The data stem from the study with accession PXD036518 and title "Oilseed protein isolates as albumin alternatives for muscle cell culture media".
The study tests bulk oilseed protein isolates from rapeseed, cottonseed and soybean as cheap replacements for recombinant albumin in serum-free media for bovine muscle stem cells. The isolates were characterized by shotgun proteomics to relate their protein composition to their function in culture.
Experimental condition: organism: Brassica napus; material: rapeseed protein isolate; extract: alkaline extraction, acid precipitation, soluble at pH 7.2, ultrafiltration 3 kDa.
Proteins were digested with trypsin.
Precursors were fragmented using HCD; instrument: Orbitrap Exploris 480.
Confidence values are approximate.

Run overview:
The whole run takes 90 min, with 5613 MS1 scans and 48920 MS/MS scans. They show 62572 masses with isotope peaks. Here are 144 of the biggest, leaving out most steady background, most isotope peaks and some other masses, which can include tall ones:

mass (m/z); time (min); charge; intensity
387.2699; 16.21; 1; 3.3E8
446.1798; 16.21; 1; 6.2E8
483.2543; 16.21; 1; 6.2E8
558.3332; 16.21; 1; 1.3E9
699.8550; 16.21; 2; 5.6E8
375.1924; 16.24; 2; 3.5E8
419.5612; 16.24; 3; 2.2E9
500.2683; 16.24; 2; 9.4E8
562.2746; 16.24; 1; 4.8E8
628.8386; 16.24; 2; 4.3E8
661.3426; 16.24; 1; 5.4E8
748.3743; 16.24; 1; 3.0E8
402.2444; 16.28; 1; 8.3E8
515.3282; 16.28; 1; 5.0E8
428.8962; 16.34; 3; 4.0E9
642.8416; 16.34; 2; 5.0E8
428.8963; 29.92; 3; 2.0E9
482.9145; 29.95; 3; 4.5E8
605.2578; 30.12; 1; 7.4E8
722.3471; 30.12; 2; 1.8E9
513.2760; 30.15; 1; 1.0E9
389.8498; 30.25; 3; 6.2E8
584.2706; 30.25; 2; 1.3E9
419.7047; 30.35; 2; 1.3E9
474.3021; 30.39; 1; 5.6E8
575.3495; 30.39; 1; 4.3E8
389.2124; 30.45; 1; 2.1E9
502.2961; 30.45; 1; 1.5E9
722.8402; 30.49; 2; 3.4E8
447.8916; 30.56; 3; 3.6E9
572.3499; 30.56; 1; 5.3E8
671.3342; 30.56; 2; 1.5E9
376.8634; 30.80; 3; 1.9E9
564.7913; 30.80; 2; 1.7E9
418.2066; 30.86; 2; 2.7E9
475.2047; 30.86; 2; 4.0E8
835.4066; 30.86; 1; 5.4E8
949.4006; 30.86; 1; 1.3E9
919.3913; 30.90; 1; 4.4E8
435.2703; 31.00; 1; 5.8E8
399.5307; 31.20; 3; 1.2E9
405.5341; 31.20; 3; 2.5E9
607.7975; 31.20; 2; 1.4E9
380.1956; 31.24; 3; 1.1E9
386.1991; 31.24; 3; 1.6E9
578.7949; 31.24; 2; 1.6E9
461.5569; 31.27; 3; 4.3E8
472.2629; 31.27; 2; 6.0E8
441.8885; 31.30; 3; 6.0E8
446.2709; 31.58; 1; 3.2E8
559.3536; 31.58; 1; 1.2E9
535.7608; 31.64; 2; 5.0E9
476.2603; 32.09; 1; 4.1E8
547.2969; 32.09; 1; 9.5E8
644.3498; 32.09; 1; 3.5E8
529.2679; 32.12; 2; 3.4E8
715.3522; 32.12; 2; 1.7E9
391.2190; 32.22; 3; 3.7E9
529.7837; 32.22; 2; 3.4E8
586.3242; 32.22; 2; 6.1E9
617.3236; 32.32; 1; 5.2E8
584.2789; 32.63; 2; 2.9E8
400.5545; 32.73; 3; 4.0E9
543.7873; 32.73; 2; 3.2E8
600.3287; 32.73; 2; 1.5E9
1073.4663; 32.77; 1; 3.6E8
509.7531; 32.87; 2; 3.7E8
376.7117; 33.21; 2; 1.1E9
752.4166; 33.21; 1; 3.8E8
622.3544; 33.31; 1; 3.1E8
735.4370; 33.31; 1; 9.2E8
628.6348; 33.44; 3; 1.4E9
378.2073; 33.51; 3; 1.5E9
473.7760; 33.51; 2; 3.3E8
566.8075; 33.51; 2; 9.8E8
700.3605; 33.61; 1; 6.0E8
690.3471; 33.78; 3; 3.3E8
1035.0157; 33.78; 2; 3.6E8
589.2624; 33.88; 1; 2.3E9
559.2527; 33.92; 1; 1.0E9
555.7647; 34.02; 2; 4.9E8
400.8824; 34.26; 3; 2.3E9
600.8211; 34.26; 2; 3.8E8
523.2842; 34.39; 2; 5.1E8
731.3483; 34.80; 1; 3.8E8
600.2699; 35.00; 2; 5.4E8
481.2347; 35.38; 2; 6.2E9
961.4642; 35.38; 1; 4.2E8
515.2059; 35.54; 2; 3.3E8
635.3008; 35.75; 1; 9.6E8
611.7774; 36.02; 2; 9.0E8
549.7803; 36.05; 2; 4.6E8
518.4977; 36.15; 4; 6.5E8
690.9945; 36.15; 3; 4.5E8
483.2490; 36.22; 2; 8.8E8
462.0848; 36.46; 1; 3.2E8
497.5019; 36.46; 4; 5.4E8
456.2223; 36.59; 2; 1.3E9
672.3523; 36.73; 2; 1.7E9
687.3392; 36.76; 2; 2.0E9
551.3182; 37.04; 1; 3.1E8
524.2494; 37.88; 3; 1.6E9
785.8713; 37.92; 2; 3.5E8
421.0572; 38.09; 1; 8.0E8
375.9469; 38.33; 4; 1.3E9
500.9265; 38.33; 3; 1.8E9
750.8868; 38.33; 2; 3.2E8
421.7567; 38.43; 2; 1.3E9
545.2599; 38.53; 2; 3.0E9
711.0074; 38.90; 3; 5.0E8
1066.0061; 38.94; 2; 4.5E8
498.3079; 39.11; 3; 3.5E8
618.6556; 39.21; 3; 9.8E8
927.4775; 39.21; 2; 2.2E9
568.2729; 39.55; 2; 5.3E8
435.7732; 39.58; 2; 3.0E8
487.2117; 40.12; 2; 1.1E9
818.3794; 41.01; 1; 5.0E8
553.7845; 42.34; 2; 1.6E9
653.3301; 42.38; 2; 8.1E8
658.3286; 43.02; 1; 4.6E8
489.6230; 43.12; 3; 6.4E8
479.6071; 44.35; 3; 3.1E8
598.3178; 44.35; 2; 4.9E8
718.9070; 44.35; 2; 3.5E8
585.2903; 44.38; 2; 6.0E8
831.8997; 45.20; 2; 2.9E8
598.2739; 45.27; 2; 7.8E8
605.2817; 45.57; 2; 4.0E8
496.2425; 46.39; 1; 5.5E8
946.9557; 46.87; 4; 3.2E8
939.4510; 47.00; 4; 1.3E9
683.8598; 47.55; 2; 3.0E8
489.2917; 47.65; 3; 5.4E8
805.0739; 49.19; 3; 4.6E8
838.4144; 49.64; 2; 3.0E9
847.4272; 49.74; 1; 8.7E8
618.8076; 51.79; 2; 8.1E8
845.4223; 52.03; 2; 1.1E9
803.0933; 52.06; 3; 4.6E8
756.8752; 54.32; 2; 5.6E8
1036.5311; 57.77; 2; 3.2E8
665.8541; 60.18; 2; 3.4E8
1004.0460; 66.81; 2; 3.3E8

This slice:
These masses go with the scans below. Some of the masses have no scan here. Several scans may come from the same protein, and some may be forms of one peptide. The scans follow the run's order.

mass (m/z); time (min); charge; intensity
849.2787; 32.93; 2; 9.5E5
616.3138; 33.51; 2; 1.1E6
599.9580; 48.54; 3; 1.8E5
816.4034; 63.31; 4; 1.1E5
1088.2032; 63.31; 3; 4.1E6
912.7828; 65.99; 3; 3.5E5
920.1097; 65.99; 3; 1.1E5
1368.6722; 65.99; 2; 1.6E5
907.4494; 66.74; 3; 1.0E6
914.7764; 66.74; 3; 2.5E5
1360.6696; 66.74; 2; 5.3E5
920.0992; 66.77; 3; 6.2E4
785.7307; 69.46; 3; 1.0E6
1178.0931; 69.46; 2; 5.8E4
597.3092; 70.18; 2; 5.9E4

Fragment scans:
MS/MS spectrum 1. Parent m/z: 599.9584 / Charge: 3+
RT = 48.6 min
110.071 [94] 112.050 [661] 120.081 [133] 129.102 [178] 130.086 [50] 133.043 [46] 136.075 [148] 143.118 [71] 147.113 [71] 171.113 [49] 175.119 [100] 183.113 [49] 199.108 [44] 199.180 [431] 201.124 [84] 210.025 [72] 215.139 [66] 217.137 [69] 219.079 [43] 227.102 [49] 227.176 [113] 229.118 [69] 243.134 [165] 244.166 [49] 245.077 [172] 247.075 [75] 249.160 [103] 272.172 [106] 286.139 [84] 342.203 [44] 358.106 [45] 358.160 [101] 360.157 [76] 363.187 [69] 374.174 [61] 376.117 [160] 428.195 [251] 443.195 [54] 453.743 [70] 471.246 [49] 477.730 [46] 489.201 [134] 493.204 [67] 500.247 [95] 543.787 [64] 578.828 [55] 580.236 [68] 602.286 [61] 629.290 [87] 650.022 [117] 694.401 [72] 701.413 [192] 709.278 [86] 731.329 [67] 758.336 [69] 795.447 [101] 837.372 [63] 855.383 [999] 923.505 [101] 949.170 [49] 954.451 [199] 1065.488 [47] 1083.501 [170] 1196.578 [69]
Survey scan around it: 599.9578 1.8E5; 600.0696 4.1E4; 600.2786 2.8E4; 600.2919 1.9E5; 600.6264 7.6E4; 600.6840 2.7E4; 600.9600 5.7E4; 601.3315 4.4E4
Leading candidate: ILEDMLEVPEEHSEK (confidence 99%)
Protein: hypothetical protein (DARMORV10_A10P25740.1, I7DDY9)
Labelled peaks:
m/z 110.071: imm(H)
m/z 129.102: y1-H2O
m/z 130.086: y1-NH3
m/z 147.113: y1
m/z 199.108: int(PE-CO)
m/z 199.180: a2
m/z 201.124: int(EV-CO)
m/z 215.139: int(LE-CO)
m/z 219.079: int(DM-CO)
m/z 227.102: int(PE)
m/z 227.176: b2
m/z 229.118: int(EV)
m/z 243.134: int(LE)
m/z 245.077: int(ED)
m/z 247.075: int(DM)
m/z 342.203: int(LEV)
m/z 358.106: int(EDM-H2O)
m/z 358.160: int(LED)
m/z 360.157: int(DML)
m/z 363.187: y3
m/z 374.174: int(MLE)
m/z 376.117: int(EDM)
m/z 428.195: y7 2+
m/z 471.246: b4
m/z 477.730: y8 2+
m/z 489.201: int(LEDM)
m/z 493.204: int(PEEH)
m/z 500.247: y4
m/z 580.236: int(PEEHS)
m/z 602.286: b5
m/z 629.290: y5
m/z 709.278: int(PEEHSE)
m/z 758.336: y6
m/z 837.372: y7-H2O
m/z 855.383: y7
m/z 954.451: y8
m/z 1065.488: y9-H2O
m/z 1083.501: y9
m/z 1196.578: y10

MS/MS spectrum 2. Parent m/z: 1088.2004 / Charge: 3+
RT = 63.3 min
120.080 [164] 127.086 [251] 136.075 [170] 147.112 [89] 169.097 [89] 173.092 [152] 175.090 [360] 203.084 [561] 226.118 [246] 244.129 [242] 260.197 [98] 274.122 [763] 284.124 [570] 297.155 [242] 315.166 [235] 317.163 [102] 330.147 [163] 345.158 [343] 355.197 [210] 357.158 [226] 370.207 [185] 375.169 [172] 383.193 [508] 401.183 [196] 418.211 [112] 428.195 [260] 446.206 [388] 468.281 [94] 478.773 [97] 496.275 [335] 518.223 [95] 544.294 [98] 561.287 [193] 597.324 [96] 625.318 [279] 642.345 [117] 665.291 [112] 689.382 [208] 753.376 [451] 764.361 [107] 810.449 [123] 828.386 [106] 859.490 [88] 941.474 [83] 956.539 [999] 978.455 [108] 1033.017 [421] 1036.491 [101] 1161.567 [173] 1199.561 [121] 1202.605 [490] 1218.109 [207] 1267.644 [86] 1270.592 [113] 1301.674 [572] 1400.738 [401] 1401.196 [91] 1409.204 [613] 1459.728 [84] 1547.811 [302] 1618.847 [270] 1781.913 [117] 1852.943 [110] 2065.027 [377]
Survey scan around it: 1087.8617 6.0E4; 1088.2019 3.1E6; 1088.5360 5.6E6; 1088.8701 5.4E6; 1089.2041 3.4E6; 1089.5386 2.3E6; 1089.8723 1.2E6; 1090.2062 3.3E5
Leading candidate: AMAATPADVIEQPDAYAFVVDMPGIKGDEIK (confidence 99%)
Protein: hypothetical protein (DARMORV10_A10P25740.1, I7DDY9)
Labelled peaks:
m/z 120.080: imm(F)
m/z 136.075: imm(Y)
m/z 147.112: y1
m/z 169.097: int(PA)
m/z 173.092: int(AT)
m/z 175.090: a2
m/z 203.084: b2
m/z 226.118: int(QP)
m/z 244.129: int(AAT)
m/z 260.197: y2
m/z 274.122: b3
m/z 284.124: int(PAD)
m/z 317.163: a4
m/z 345.158: b4
m/z 375.169: int(MAAT)
m/z 383.193: int(PADV)
m/z 418.211: a5
m/z 428.195: b5-H2O
m/z 446.206: b5
m/z 478.773: y9 2+
m/z 496.275: int(PADVI)
m/z 518.223: int(PDAYA)
m/z 544.294: y10 2+
m/z 561.287: y5
m/z 625.318: int(PADVIE)
m/z 665.291: int(PDAYAF)
m/z 689.382: y6
m/z 828.386: b9
m/z 859.490: y8
m/z 941.474: b10
m/z 956.539: y9
m/z 1033.017: y19 2+
m/z 1161.567: y21 2+
m/z 1202.605: y11
m/z 1218.109: y22 2+
m/z 1267.644: y23 2+
m/z 1301.674: y12
m/z 1400.738: y13
m/z 1409.204: y26 2+
m/z 1459.728: y27 2+
m/z 1547.811: y14
m/z 1618.847: y15
m/z 1781.913: y16
m/z 1852.943: y17
m/z 2065.027: y19

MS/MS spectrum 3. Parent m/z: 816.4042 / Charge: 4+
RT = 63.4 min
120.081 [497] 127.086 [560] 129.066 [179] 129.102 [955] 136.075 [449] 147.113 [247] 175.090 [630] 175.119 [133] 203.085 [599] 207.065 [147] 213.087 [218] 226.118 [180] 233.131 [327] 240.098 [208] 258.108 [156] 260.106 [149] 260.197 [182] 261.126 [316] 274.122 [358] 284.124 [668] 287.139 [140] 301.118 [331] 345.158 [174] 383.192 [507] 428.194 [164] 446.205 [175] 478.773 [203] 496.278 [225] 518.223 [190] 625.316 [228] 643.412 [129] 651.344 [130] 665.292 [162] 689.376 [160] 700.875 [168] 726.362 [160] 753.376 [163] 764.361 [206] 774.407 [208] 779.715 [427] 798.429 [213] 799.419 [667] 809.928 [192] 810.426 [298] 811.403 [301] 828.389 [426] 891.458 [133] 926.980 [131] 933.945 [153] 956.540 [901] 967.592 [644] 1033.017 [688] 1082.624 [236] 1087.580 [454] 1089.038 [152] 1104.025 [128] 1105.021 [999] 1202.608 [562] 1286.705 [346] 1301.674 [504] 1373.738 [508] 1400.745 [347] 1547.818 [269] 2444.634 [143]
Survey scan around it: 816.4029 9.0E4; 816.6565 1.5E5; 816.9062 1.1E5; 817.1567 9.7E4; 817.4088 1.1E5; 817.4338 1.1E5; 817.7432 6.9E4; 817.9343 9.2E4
Same neutral mass as scan 2, at another charge and at about the same time. The peaks in common include scan 2's y6, y9, y9 2+, y11, y12, y13, y14 and y19 2+.
Leading candidate: AMAATPADVIEQPDAYAFVVDMPGIKGDEIK (confidence 99%)
Protein: hypothetical protein (DARMORV10_A10P25740.1, I7DDY9)
Labelled peaks:
m/z 120.081: imm(F)
m/z 129.102: y1-H2O
m/z 136.075: imm(Y)
m/z 147.113: y1
m/z 175.090: a2
m/z 203.085: b2
m/z 213.087: int(PD)
m/z 226.118: int(QP)
m/z 240.098: int(EQ-H2O)
m/z 258.108: int(EQ)
m/z 260.197: y2
m/z 274.122: b3
m/z 284.124: int(PAD)
m/z 345.158: b4
m/z 383.192: int(PADV)
m/z 428.194: b5-H2O
m/z 446.205: b5
m/z 478.773: y9 2+
m/z 496.278: int(PADVI)
m/z 518.223: int(PDAYA)
m/z 625.316: int(PADVIE)
m/z 651.344: y12 2+
m/z 665.292: int(PDAYAF)
m/z 689.376: y6
m/z 700.875: y13 2+
m/z 774.407: y14 2+
m/z 809.928: y15 2+
m/z 810.426: y15 2+ M+1
m/z 828.389: b9
m/z 891.458: y16 2+
m/z 926.980: y17 2+
m/z 956.540: y9
m/z 1033.017: y19 2+
m/z 1087.580: y10
m/z 1202.608: y11
m/z 1301.674: y12
m/z 1400.745: y13
m/z 1547.818: y14

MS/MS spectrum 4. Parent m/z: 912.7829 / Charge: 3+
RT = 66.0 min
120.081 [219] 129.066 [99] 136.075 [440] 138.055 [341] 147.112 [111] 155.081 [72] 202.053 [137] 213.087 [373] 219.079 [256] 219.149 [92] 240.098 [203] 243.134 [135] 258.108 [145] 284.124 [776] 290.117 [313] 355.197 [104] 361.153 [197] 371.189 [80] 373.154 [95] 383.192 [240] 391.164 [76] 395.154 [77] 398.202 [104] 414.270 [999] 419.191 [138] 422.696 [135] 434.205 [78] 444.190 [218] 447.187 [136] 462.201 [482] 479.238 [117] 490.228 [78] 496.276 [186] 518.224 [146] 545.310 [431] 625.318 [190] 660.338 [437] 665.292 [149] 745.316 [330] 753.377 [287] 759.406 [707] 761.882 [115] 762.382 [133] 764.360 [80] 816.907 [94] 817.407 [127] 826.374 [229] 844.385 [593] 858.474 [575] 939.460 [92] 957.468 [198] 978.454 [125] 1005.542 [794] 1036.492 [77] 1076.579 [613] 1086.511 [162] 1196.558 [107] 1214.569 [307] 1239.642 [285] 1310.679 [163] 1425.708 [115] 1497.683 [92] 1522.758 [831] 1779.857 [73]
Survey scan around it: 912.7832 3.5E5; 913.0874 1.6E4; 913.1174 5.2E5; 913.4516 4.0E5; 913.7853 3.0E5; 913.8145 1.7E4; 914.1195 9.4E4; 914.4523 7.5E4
Leading candidate: AM(ox)AATPADVIEQPDAYAFVVDMPGIK (confidence 99%)
Protein: hypothetical protein (DARMORV10_A10P25740.1, I7DDY9)
Labelled peaks:
m/z 120.081: imm(F)
m/z 136.075: imm(Y)
m/z 147.112: y1
m/z 155.081: b2-CH4SO
m/z 213.087: int(PD)
m/z 219.079: b2
m/z 240.098: int(EQ-H2O)
m/z 243.134: int(IE)
m/z 258.108: int(EQ)
m/z 284.124: int(PAD)
m/z 290.117: b3
m/z 361.153: b4
m/z 371.189: int(IEQ)
m/z 383.192: int(PADV)
m/z 391.164: int(M(ox)AAT)
m/z 398.202: b5-CH4SO
m/z 414.270: y4
m/z 434.205: a5
m/z 444.190: b5-H2O
m/z 447.187: int(PDAY)
m/z 462.201: b5
m/z 496.276: int(PADVI)
m/z 518.224: int(PDAYA)
m/z 545.310: y5
m/z 625.318: int(PADVIE)
m/z 660.338: y6
m/z 665.292: int(PDAYAF)
m/z 745.316: b8
m/z 753.377: y14-NH3 2+
m/z 759.406: y7
m/z 761.882: y14 2+
m/z 762.382: y14 2+ M+1
m/z 816.907: y15-H2O 2+
m/z 817.407: y15-H2O 2+ M+1
m/z 826.374: b9-H2O
m/z 844.385: b9
m/z 858.474: y8
m/z 939.460: b10-H2O
m/z 957.468: b10
m/z 1005.542: y9
m/z 1076.579: y10
m/z 1086.511: b11
m/z 1196.558: b12-H2O
m/z 1214.569: b12
m/z 1239.642: y11
m/z 1310.679: y12
m/z 1425.708: y13
m/z 1497.683: b15
m/z 1522.758: y14
m/z 1779.857: y16

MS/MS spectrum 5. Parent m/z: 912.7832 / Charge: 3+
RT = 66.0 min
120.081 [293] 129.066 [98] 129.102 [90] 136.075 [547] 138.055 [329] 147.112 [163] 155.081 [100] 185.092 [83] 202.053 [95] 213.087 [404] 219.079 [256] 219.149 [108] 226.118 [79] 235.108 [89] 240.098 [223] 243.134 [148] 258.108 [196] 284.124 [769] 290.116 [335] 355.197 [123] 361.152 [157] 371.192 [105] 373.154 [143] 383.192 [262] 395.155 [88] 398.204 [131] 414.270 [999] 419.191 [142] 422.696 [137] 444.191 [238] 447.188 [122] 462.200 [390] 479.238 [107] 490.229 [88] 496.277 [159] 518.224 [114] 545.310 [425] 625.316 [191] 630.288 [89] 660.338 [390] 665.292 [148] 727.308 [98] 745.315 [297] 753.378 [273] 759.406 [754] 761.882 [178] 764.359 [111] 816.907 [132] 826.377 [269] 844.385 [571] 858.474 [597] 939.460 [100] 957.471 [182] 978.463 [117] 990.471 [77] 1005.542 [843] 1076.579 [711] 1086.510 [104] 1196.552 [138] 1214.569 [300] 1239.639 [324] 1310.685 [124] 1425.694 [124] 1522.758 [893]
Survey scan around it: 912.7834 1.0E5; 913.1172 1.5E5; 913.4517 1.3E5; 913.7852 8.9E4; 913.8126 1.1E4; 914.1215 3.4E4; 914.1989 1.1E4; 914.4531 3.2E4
Same precursor as scan 4 and at about the same time. Shared peaks include that scan's y8, y9, y10, y11, y12, y13, y14 and y14 2+.
Leading candidate: AM(ox)AATPADVIEQPDAYAFVVDMPGIK (confidence 99%)
Protein: hypothetical protein (DARMORV10_A10P25740.1, I7DDY9)
Labelled peaks:
m/z 120.081: imm(F)
m/z 129.102: y1-H2O
m/z 136.075: imm(Y)
m/z 147.112: y1
m/z 155.081: b2-CH4SO
m/z 185.092: int(PD-CO)
m/z 213.087: int(PD)
m/z 219.079: b2
m/z 226.118: b3-CH4SO
m/z 235.108: int(AY)
m/z 240.098: int(EQ-H2O)
m/z 243.134: int(IE)
m/z 258.108: int(EQ)
m/z 284.124: int(PAD)
m/z 290.116: b3
m/z 361.152: b4
m/z 371.192: int(IEQ)
m/z 383.192: int(PADV)
m/z 398.204: b5-CH4SO
m/z 414.270: y4
m/z 444.191: b5-H2O
m/z 447.188: int(PDAY)
m/z 462.200: b5
m/z 496.277: int(PADVI)
m/z 518.224: int(PDAYA)
m/z 545.310: y5
m/z 625.316: int(PADVIE)
m/z 630.288: b7
m/z 660.338: y6
m/z 665.292: int(PDAYAF)
m/z 727.308: b8-H2O
m/z 745.315: b8
m/z 759.406: y7
m/z 761.882: y14 2+
m/z 816.907: y15-H2O 2+
m/z 826.377: b9-H2O
m/z 844.385: b9
m/z 858.474: y8
m/z 939.460: b10-H2O
m/z 957.471: b10
m/z 1005.542: y9
m/z 1076.579: y10
m/z 1086.510: b11
m/z 1196.552: b12-H2O
m/z 1214.569: b12
m/z 1239.639: y11
m/z 1310.685: y12
m/z 1425.694: y13
m/z 1522.758: y14

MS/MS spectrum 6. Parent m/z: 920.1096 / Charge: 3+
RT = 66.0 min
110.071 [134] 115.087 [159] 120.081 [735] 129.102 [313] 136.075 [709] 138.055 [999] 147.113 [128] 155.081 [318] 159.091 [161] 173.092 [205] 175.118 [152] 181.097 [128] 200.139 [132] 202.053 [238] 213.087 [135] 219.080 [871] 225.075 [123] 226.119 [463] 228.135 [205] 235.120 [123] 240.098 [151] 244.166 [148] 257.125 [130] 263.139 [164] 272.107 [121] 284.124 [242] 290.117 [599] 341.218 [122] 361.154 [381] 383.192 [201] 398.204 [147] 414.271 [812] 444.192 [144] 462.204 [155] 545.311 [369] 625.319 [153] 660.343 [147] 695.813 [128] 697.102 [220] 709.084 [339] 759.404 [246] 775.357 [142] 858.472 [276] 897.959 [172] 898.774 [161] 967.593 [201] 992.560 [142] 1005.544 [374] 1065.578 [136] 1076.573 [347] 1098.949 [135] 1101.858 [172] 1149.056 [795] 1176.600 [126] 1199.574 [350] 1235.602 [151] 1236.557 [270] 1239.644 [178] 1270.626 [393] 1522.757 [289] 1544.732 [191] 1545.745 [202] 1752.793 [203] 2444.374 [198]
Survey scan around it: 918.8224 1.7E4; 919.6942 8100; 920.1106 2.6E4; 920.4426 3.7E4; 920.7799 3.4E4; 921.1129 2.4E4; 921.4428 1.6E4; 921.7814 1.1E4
Relative to scan 5, this peptide measures about 21.98 Da heavier. Shared peaks include that scan's y5, y6, y7, y8, y9, y10, y11 and y14. Shifted by that mass: that scan's b12 to 1236.557.
Leading candidate: AM(ox)AATPADVIEQPDAYAFVVDMPGIK with a sodium ion in place of a proton (+21.982 Da) (unlocalised) (confidence 90%)
Protein: hypothetical protein (DARMORV10_A10P25740.1, I7DDY9)
Labelled peaks:
m/z 120.081: imm(F)
m/z 129.102: y1-H2O
m/z 136.075: imm(Y)
m/z 147.113: y1
m/z 155.081: b2-CH4SO
m/z 173.092: int(AT)
m/z 213.087: int(PD)
m/z 219.080: b2
m/z 226.119: b3-CH4SO
m/z 272.107: b3-H2O
m/z 284.124: int(PDA)
m/z 290.117: b3
m/z 361.154: b4
m/z 398.204: b5-CH4SO
m/z 414.271: y4
m/z 444.192: b5-H2O
m/z 462.204: b5
m/z 545.311: y5
m/z 660.343: y6
m/z 759.404: y7
m/z 858.472: y8
m/z 898.774: p-CH4SO 3+
m/z 1005.544: y9
m/z 1076.573: y10
m/z 1149.056: y21 2+
m/z 1199.574: y22 2+
m/z 1236.557: b12
m/z 1239.644: y11
m/z 1270.626: y24 2+
m/z 1522.757: y14

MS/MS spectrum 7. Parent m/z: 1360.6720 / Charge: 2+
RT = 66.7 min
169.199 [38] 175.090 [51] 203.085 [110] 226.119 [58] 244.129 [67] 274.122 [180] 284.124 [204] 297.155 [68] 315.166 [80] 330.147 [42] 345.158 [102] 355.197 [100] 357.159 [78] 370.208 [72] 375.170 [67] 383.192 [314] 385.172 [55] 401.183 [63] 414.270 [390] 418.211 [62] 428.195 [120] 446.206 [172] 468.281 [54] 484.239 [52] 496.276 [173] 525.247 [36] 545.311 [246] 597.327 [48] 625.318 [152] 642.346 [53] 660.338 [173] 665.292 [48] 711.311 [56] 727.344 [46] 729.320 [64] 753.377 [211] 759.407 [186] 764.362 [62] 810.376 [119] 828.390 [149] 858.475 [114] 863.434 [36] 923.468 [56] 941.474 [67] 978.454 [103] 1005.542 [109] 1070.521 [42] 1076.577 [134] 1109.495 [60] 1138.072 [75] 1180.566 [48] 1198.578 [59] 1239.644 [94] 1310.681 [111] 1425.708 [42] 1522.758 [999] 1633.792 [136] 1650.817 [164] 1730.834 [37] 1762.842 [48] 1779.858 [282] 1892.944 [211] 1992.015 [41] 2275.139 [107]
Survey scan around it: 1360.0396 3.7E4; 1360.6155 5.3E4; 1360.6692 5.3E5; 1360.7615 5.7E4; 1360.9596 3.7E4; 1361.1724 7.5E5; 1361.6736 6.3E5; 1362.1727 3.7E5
Against scan 4, this peptide measures about 16.00 Da lighter. Shared peaks include that scan's y8, y9, y10, y11, y12, y13, y14 and y16. Shifted by that mass: scan 4's b2 to 203.085, b3 to 274.122, b4 to 345.158, b5 to 446.206, b8 to 729.320.
Leading candidate: AMAATPADVIEQPDAYAFVVDMPGIK (confidence 99%)
Protein: hypothetical protein (DARMORV10_A10P25740.1, I7DDY9)
Labelled peaks:
m/z 175.090: a2
m/z 203.085: b2
m/z 226.119: int(QP)
m/z 244.129: int(AAT)
m/z 274.122: b3
m/z 284.124: int(PAD)
m/z 345.158: b4
m/z 375.170: int(MAAT)
m/z 383.192: int(PADV)
m/z 385.172: int(TPAD)
m/z 414.270: y4
m/z 418.211: a5
m/z 428.195: b5-H2O
m/z 446.206: b5
m/z 496.276: int(PADVI)
m/z 525.247: b6-H2O
m/z 545.311: y5
m/z 625.318: int(PADVIE)
m/z 660.338: y6
m/z 665.292: int(PDAYAF)
m/z 711.311: b8-H2O
m/z 729.320: b8
m/z 753.377: y14-NH3 2+
m/z 759.407: y7
m/z 810.376: b9-H2O
m/z 828.390: b9
m/z 858.475: y8
m/z 923.468: b10-H2O
m/z 941.474: b10
m/z 1005.542: y9
m/z 1070.521: b11
m/z 1076.577: y10
m/z 1138.072: y21 2+
m/z 1180.566: b12-H2O
m/z 1198.578: b12
m/z 1239.644: y11
m/z 1310.681: y12
m/z 1425.708: y13
m/z 1522.758: y14
m/z 1633.792: y15-NH3
m/z 1650.817: y15
m/z 1762.842: y16-NH3
m/z 1779.858: y16
m/z 1892.944: y17
m/z 1992.015: y18
m/z 2275.139: y21

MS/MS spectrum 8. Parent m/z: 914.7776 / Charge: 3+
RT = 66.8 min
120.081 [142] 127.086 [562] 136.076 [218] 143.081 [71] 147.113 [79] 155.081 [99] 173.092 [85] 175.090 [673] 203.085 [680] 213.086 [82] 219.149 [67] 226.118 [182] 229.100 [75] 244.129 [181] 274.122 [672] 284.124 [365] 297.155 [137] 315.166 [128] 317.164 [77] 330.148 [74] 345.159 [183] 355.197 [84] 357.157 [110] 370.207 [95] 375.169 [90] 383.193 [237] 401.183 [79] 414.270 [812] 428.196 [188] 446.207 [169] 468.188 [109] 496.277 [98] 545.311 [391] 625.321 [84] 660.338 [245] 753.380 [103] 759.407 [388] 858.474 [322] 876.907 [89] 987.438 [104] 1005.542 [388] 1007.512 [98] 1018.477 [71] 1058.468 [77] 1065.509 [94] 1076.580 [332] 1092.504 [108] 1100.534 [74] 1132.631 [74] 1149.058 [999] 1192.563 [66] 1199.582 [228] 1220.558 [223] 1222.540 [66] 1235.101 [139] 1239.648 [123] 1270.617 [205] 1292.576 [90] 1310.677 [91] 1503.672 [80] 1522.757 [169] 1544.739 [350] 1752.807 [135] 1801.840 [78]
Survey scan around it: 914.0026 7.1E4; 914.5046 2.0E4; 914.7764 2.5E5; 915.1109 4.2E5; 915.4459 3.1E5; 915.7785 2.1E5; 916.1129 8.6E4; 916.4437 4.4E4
Leading candidate: not identified

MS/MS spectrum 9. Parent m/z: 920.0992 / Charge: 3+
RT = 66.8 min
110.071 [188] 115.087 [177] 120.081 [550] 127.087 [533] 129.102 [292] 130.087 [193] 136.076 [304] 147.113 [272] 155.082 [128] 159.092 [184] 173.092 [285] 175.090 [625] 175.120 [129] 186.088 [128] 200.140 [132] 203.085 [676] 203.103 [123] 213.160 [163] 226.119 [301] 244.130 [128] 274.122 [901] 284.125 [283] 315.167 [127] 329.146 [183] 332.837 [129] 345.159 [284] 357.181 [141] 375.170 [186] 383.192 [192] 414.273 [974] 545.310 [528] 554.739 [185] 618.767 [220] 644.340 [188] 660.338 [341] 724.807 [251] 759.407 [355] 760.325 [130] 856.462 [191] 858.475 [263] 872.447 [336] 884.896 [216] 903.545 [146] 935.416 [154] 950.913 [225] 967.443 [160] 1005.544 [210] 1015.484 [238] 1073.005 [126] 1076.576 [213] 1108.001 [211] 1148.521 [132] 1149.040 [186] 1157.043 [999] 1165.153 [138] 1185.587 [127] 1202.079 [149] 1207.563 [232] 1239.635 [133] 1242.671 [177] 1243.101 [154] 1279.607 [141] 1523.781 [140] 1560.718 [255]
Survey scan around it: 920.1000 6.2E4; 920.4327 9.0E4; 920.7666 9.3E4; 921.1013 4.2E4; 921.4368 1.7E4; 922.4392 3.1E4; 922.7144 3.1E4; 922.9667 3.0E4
Relative to scan 7, this peptide measures about 37.95 Da heavier. The peaks in common include that scan's y4, y5, y6, y7, y8, y9, y10 and y11. Shifted by that mass, divided by the ion's charge: scan 7's y14 to 1560.718, y21 2+ to 1157.043.
Leading candidate: AMAATPADVIEQPDAYAFVVDMPGIK, carrying a potassium ion in place of a proton (+37.956 Da) at an undetermined site (confidence 90%)
Protein: hypothetical protein (DARMORV10_A10P25740.1, I7DDY9)
Labelled peaks:
m/z 120.081: imm(F)
m/z 127.087: int(PG-CO)
m/z 129.102: y1-H2O
m/z 130.087: y1-NH3
m/z 136.076: imm(Y)
m/z 147.113: y1
m/z 155.082: int(PG)
m/z 173.092: int(AT)
m/z 175.090: a2
m/z 203.085: b2
m/z 213.160: int(VI)
m/z 226.119: int(QP)
m/z 244.130: int(AAT)
m/z 274.122: b3
m/z 284.125: int(PAD)
m/z 345.159: b4
m/z 375.170: int(MAAT)
m/z 383.192: int(PADV)
m/z 414.273: y4
m/z 545.310: y5
m/z 660.338: y6
m/z 759.407: y7
m/z 858.475: y8
m/z 1005.544: y9
m/z 1015.484: y18 2+
m/z 1073.005: y19 2+
m/z 1076.576: y10
m/z 1148.521: y21-NH3 2+
m/z 1157.043: y21 2+
m/z 1207.563: y22 2+
m/z 1239.635: y11
m/z 1243.101: y23 2+
m/z 1560.718: y14

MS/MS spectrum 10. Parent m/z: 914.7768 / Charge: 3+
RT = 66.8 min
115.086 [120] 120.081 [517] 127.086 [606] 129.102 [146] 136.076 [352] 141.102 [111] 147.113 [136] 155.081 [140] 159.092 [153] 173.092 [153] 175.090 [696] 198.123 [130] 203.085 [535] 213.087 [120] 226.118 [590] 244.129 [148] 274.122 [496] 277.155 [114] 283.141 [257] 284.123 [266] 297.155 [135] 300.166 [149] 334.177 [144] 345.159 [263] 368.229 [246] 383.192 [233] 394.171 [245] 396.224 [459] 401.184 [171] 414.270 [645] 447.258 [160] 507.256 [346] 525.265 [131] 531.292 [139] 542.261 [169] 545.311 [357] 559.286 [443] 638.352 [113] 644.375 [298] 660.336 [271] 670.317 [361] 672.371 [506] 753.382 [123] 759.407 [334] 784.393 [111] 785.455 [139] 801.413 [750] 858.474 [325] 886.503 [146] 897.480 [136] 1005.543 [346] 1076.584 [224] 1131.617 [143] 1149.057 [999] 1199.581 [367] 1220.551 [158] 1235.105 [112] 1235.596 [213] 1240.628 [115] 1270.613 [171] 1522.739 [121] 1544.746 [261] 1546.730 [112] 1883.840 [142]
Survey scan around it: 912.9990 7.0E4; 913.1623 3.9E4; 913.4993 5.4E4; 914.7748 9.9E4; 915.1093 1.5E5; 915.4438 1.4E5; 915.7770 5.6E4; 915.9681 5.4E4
Relative to scan 6, the neutral mass is about 16.00 Da lighter. Shared peaks include scan 6's y6, y7, y8, y9, y10, y21 2+, y22 2+ and y24 2+. Moved by the same mass: that scan's b2 to 203.085, b3 to 274.122, b4 to 345.159, b12 to 1220.551.
Leading candidate: AMAATPADVIEQPDAYAFVVDMPGIK + a sodium ion in place of a proton (+21.982 Da) (site open) (confidence 90%)
Protein: hypothetical protein (DARMORV10_A10P25740.1, I7DDY9)
Labelled peaks:
m/z 120.081: imm(F)
m/z 127.086: int(PG-CO)
m/z 129.102: y1-H2O
m/z 136.076: imm(Y)
m/z 147.113: y1
m/z 155.081: int(PG)
m/z 173.092: int(AT)
m/z 175.090: a2
m/z 198.123: int(QP-CO)
m/z 203.085: b2
m/z 213.087: int(PD)
m/z 226.118: int(QP)
m/z 244.129: int(AAT)
m/z 274.122: b3
m/z 284.123: int(PAD)
m/z 345.159: b4
m/z 383.192: int(PADV)
m/z 414.270: y4
m/z 545.311: y5
m/z 660.336: y6
m/z 759.407: y7
m/z 858.474: y8
m/z 1005.543: y9
m/z 1076.584: y10
m/z 1149.057: y21 2+
m/z 1199.581: y22 2+
m/z 1220.551: b12
m/z 1235.105: y23 2+
m/z 1235.596: y23 2+ M+1
m/z 1270.613: y24 2+

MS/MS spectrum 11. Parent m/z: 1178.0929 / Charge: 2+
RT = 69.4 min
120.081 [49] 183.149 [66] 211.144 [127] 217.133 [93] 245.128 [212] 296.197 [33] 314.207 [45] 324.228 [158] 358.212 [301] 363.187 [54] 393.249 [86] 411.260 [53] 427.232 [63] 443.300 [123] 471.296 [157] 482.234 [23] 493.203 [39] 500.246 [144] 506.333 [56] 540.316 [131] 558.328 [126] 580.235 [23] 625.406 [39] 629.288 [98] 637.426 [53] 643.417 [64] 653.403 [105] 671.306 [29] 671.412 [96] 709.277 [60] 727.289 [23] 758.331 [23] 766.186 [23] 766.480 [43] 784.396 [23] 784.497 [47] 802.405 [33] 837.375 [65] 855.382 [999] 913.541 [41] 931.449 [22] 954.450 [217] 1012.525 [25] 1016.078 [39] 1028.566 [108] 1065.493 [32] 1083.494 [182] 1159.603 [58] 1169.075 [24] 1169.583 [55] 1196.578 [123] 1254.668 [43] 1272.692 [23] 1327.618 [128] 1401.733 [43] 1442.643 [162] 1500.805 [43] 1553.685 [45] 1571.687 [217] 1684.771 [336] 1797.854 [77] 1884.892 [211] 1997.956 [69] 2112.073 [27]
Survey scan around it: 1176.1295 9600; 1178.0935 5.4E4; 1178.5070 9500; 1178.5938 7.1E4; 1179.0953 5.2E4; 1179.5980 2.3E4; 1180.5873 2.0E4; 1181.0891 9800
Relative to scan 1, the neutral mass is about 557.32 Da heavier. Shared peaks include that scan's y3, y4, y5, y6, y7, y8, y9 and y10. Shifted by that mass: scan 1's b2 to 784.497 (b7 here), b4 to 1028.566 (b9 here), b5 to 1159.603 (b10 here).
Leading candidate: FPIISILEDMLEVPEEHSEK (confidence 99%)
Protein: hypothetical protein (DARMORV10_A10P25740.1, I7DDY9)
Labelled peaks:
m/z 120.081: imm(F)
m/z 183.149: int(PI-CO)
m/z 211.144: int(PI)
m/z 217.133: a2
m/z 245.128: b2
m/z 296.197: int(IIS-H2O)
m/z 314.207: int(IIS)
m/z 324.228: int(PII)
m/z 358.212: b3
m/z 363.187: y3
m/z 411.260: int(PIIS)
m/z 443.300: a4
m/z 471.296: b4
m/z 482.234: y4-H2O
m/z 493.203: int(PEEH)
m/z 500.246: y4
m/z 540.316: b5-H2O
m/z 558.328: b5
m/z 580.235: int(PEEHS)
m/z 629.288: y5
m/z 637.426: int(PIISIL)
m/z 643.417: a6
m/z 653.403: b6-H2O
m/z 671.412: b6
m/z 709.277: int(PEEHSE)
m/z 758.331: y6
m/z 766.480: b7-H2O
m/z 784.497: b7
m/z 837.375: y7-H2O
m/z 855.382: y7
m/z 913.541: b8
m/z 954.450: y8
m/z 1028.566: b9
m/z 1065.493: y9-H2O
m/z 1083.494: y9
m/z 1159.603: b10
m/z 1169.075: p-H2O 2+
m/z 1169.583: p-NH3 2+
m/z 1196.578: y10
m/z 1254.668: b11-H2O
m/z 1272.692: b11
m/z 1327.618: y11
m/z 1401.733: b12
m/z 1442.643: y12
m/z 1500.805: b13
m/z 1553.685: y13-H2O
m/z 1571.687: y13
m/z 1684.771: y14
m/z 1797.854: y15
m/z 1884.892: y16
m/z 1997.956: y17

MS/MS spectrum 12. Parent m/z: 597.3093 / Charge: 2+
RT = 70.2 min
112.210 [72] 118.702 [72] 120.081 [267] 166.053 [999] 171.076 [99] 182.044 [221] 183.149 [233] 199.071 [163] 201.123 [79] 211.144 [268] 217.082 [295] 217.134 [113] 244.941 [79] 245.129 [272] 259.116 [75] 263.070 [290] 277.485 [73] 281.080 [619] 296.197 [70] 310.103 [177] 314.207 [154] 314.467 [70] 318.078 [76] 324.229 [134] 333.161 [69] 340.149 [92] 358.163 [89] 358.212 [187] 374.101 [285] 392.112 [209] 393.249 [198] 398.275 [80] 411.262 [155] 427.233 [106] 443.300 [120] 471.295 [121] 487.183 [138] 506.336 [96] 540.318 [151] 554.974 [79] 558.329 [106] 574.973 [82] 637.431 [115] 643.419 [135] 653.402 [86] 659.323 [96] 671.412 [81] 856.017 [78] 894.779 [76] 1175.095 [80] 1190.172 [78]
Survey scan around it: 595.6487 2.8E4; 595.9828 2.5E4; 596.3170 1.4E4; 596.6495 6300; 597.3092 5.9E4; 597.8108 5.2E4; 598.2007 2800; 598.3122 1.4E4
Against scan 11, the neutral mass is about 1161.57 Da lighter. The peaks in common include that scan's b2, b3, b4, b5 and b6. Moved by the same mass: scan 11's y11 to 166.053 (y1 here), y12 to 281.080 (y2 here).
Leading candidate: FPIISILEDM(ox) (confidence 99%)
Protein: hypothetical protein (DARMORV10_A10P25740.1, I7DDY9)
Labelled peaks:
m/z 120.081: imm(F)
m/z 166.053: y1
m/z 183.149: int(PI-CO)
m/z 201.123: int(IS)
m/z 211.144: int(PI)
m/z 217.082: y2-CH4SO
m/z 217.134: a2
m/z 245.129: b2
m/z 263.070: y2-H2O
m/z 281.080: y2
m/z 296.197: int(IIS-H2O)
m/z 314.207: int(IIS)
m/z 324.229: int(PII)
m/z 340.149: int(LED-H2O)
m/z 358.163: int(LED)
m/z 358.212: b3
m/z 392.112: y3-H2O
m/z 411.262: int(PIIS)
m/z 443.300: a4
m/z 471.295: b4
m/z 540.318: b5-H2O
m/z 558.329: b5
m/z 637.431: int(PIISIL)
m/z 643.419: a6
m/z 653.402: b6-H2O
m/z 659.323: y6-CH4SO
m/z 671.412: b6

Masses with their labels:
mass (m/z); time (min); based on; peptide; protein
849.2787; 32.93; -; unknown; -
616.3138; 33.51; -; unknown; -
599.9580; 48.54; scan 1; ILEDMLEVPEEHSEK; hypothetical protein (I7DDY9)
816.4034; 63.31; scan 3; AMAATPADVIEQPDAYAFVVDMPGIKGDEIK; hypothetical protein (I7DDY9)
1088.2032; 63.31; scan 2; AMAATPADVIEQPDAYAFVVDMPGIKGDEIK; hypothetical protein (I7DDY9)
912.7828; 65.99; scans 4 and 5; AM(ox)AATPADVIEQPDAYAFVVDMPGIK; hypothetical protein (I7DDY9)
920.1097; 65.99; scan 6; AM(ox)AATPADVIEQPDAYAFVVDMPGIK and a sodium ion in place of a proton (+21.982 Da), position not fixed by the fragments; hypothetical protein (I7DDY9)
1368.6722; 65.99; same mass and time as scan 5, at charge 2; AM(ox)AATPADVIEQPDAYAFVVDMPGIK; hypothetical protein (I7DDY9)
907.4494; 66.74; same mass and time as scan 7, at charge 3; AMAATPADVIEQPDAYAFVVDMPGIK; hypothetical protein (I7DDY9)
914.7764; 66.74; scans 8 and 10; AMAATPADVIEQPDAYAFVVDMPGIK, carrying a sodium ion in place of a proton (+21.982 Da) at an undetermined site; hypothetical protein (I7DDY9)
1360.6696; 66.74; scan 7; AMAATPADVIEQPDAYAFVVDMPGIK; hypothetical protein (I7DDY9)
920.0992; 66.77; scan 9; AMAATPADVIEQPDAYAFVVDMPGIK plus a potassium ion in place of a proton (+37.956 Da), site not determined; hypothetical protein (I7DDY9)
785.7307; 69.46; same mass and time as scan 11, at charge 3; FPIISILEDMLEVPEEHSEK; hypothetical protein (I7DDY9)
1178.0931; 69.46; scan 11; FPIISILEDMLEVPEEHSEK; hypothetical protein (I7DDY9)
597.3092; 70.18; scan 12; FPIISILEDM(ox); hypothetical protein (I7DDY9)

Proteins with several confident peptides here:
- Scans 1, 2, 3, 4, 5, 6, 7, 9, 10, 11 and 12: 5 peptides of hypothetical protein (DARMORV10_A10P25740.1, I7DDY9). These scans cover residues 6-25 and 40-70 of its 154 residues.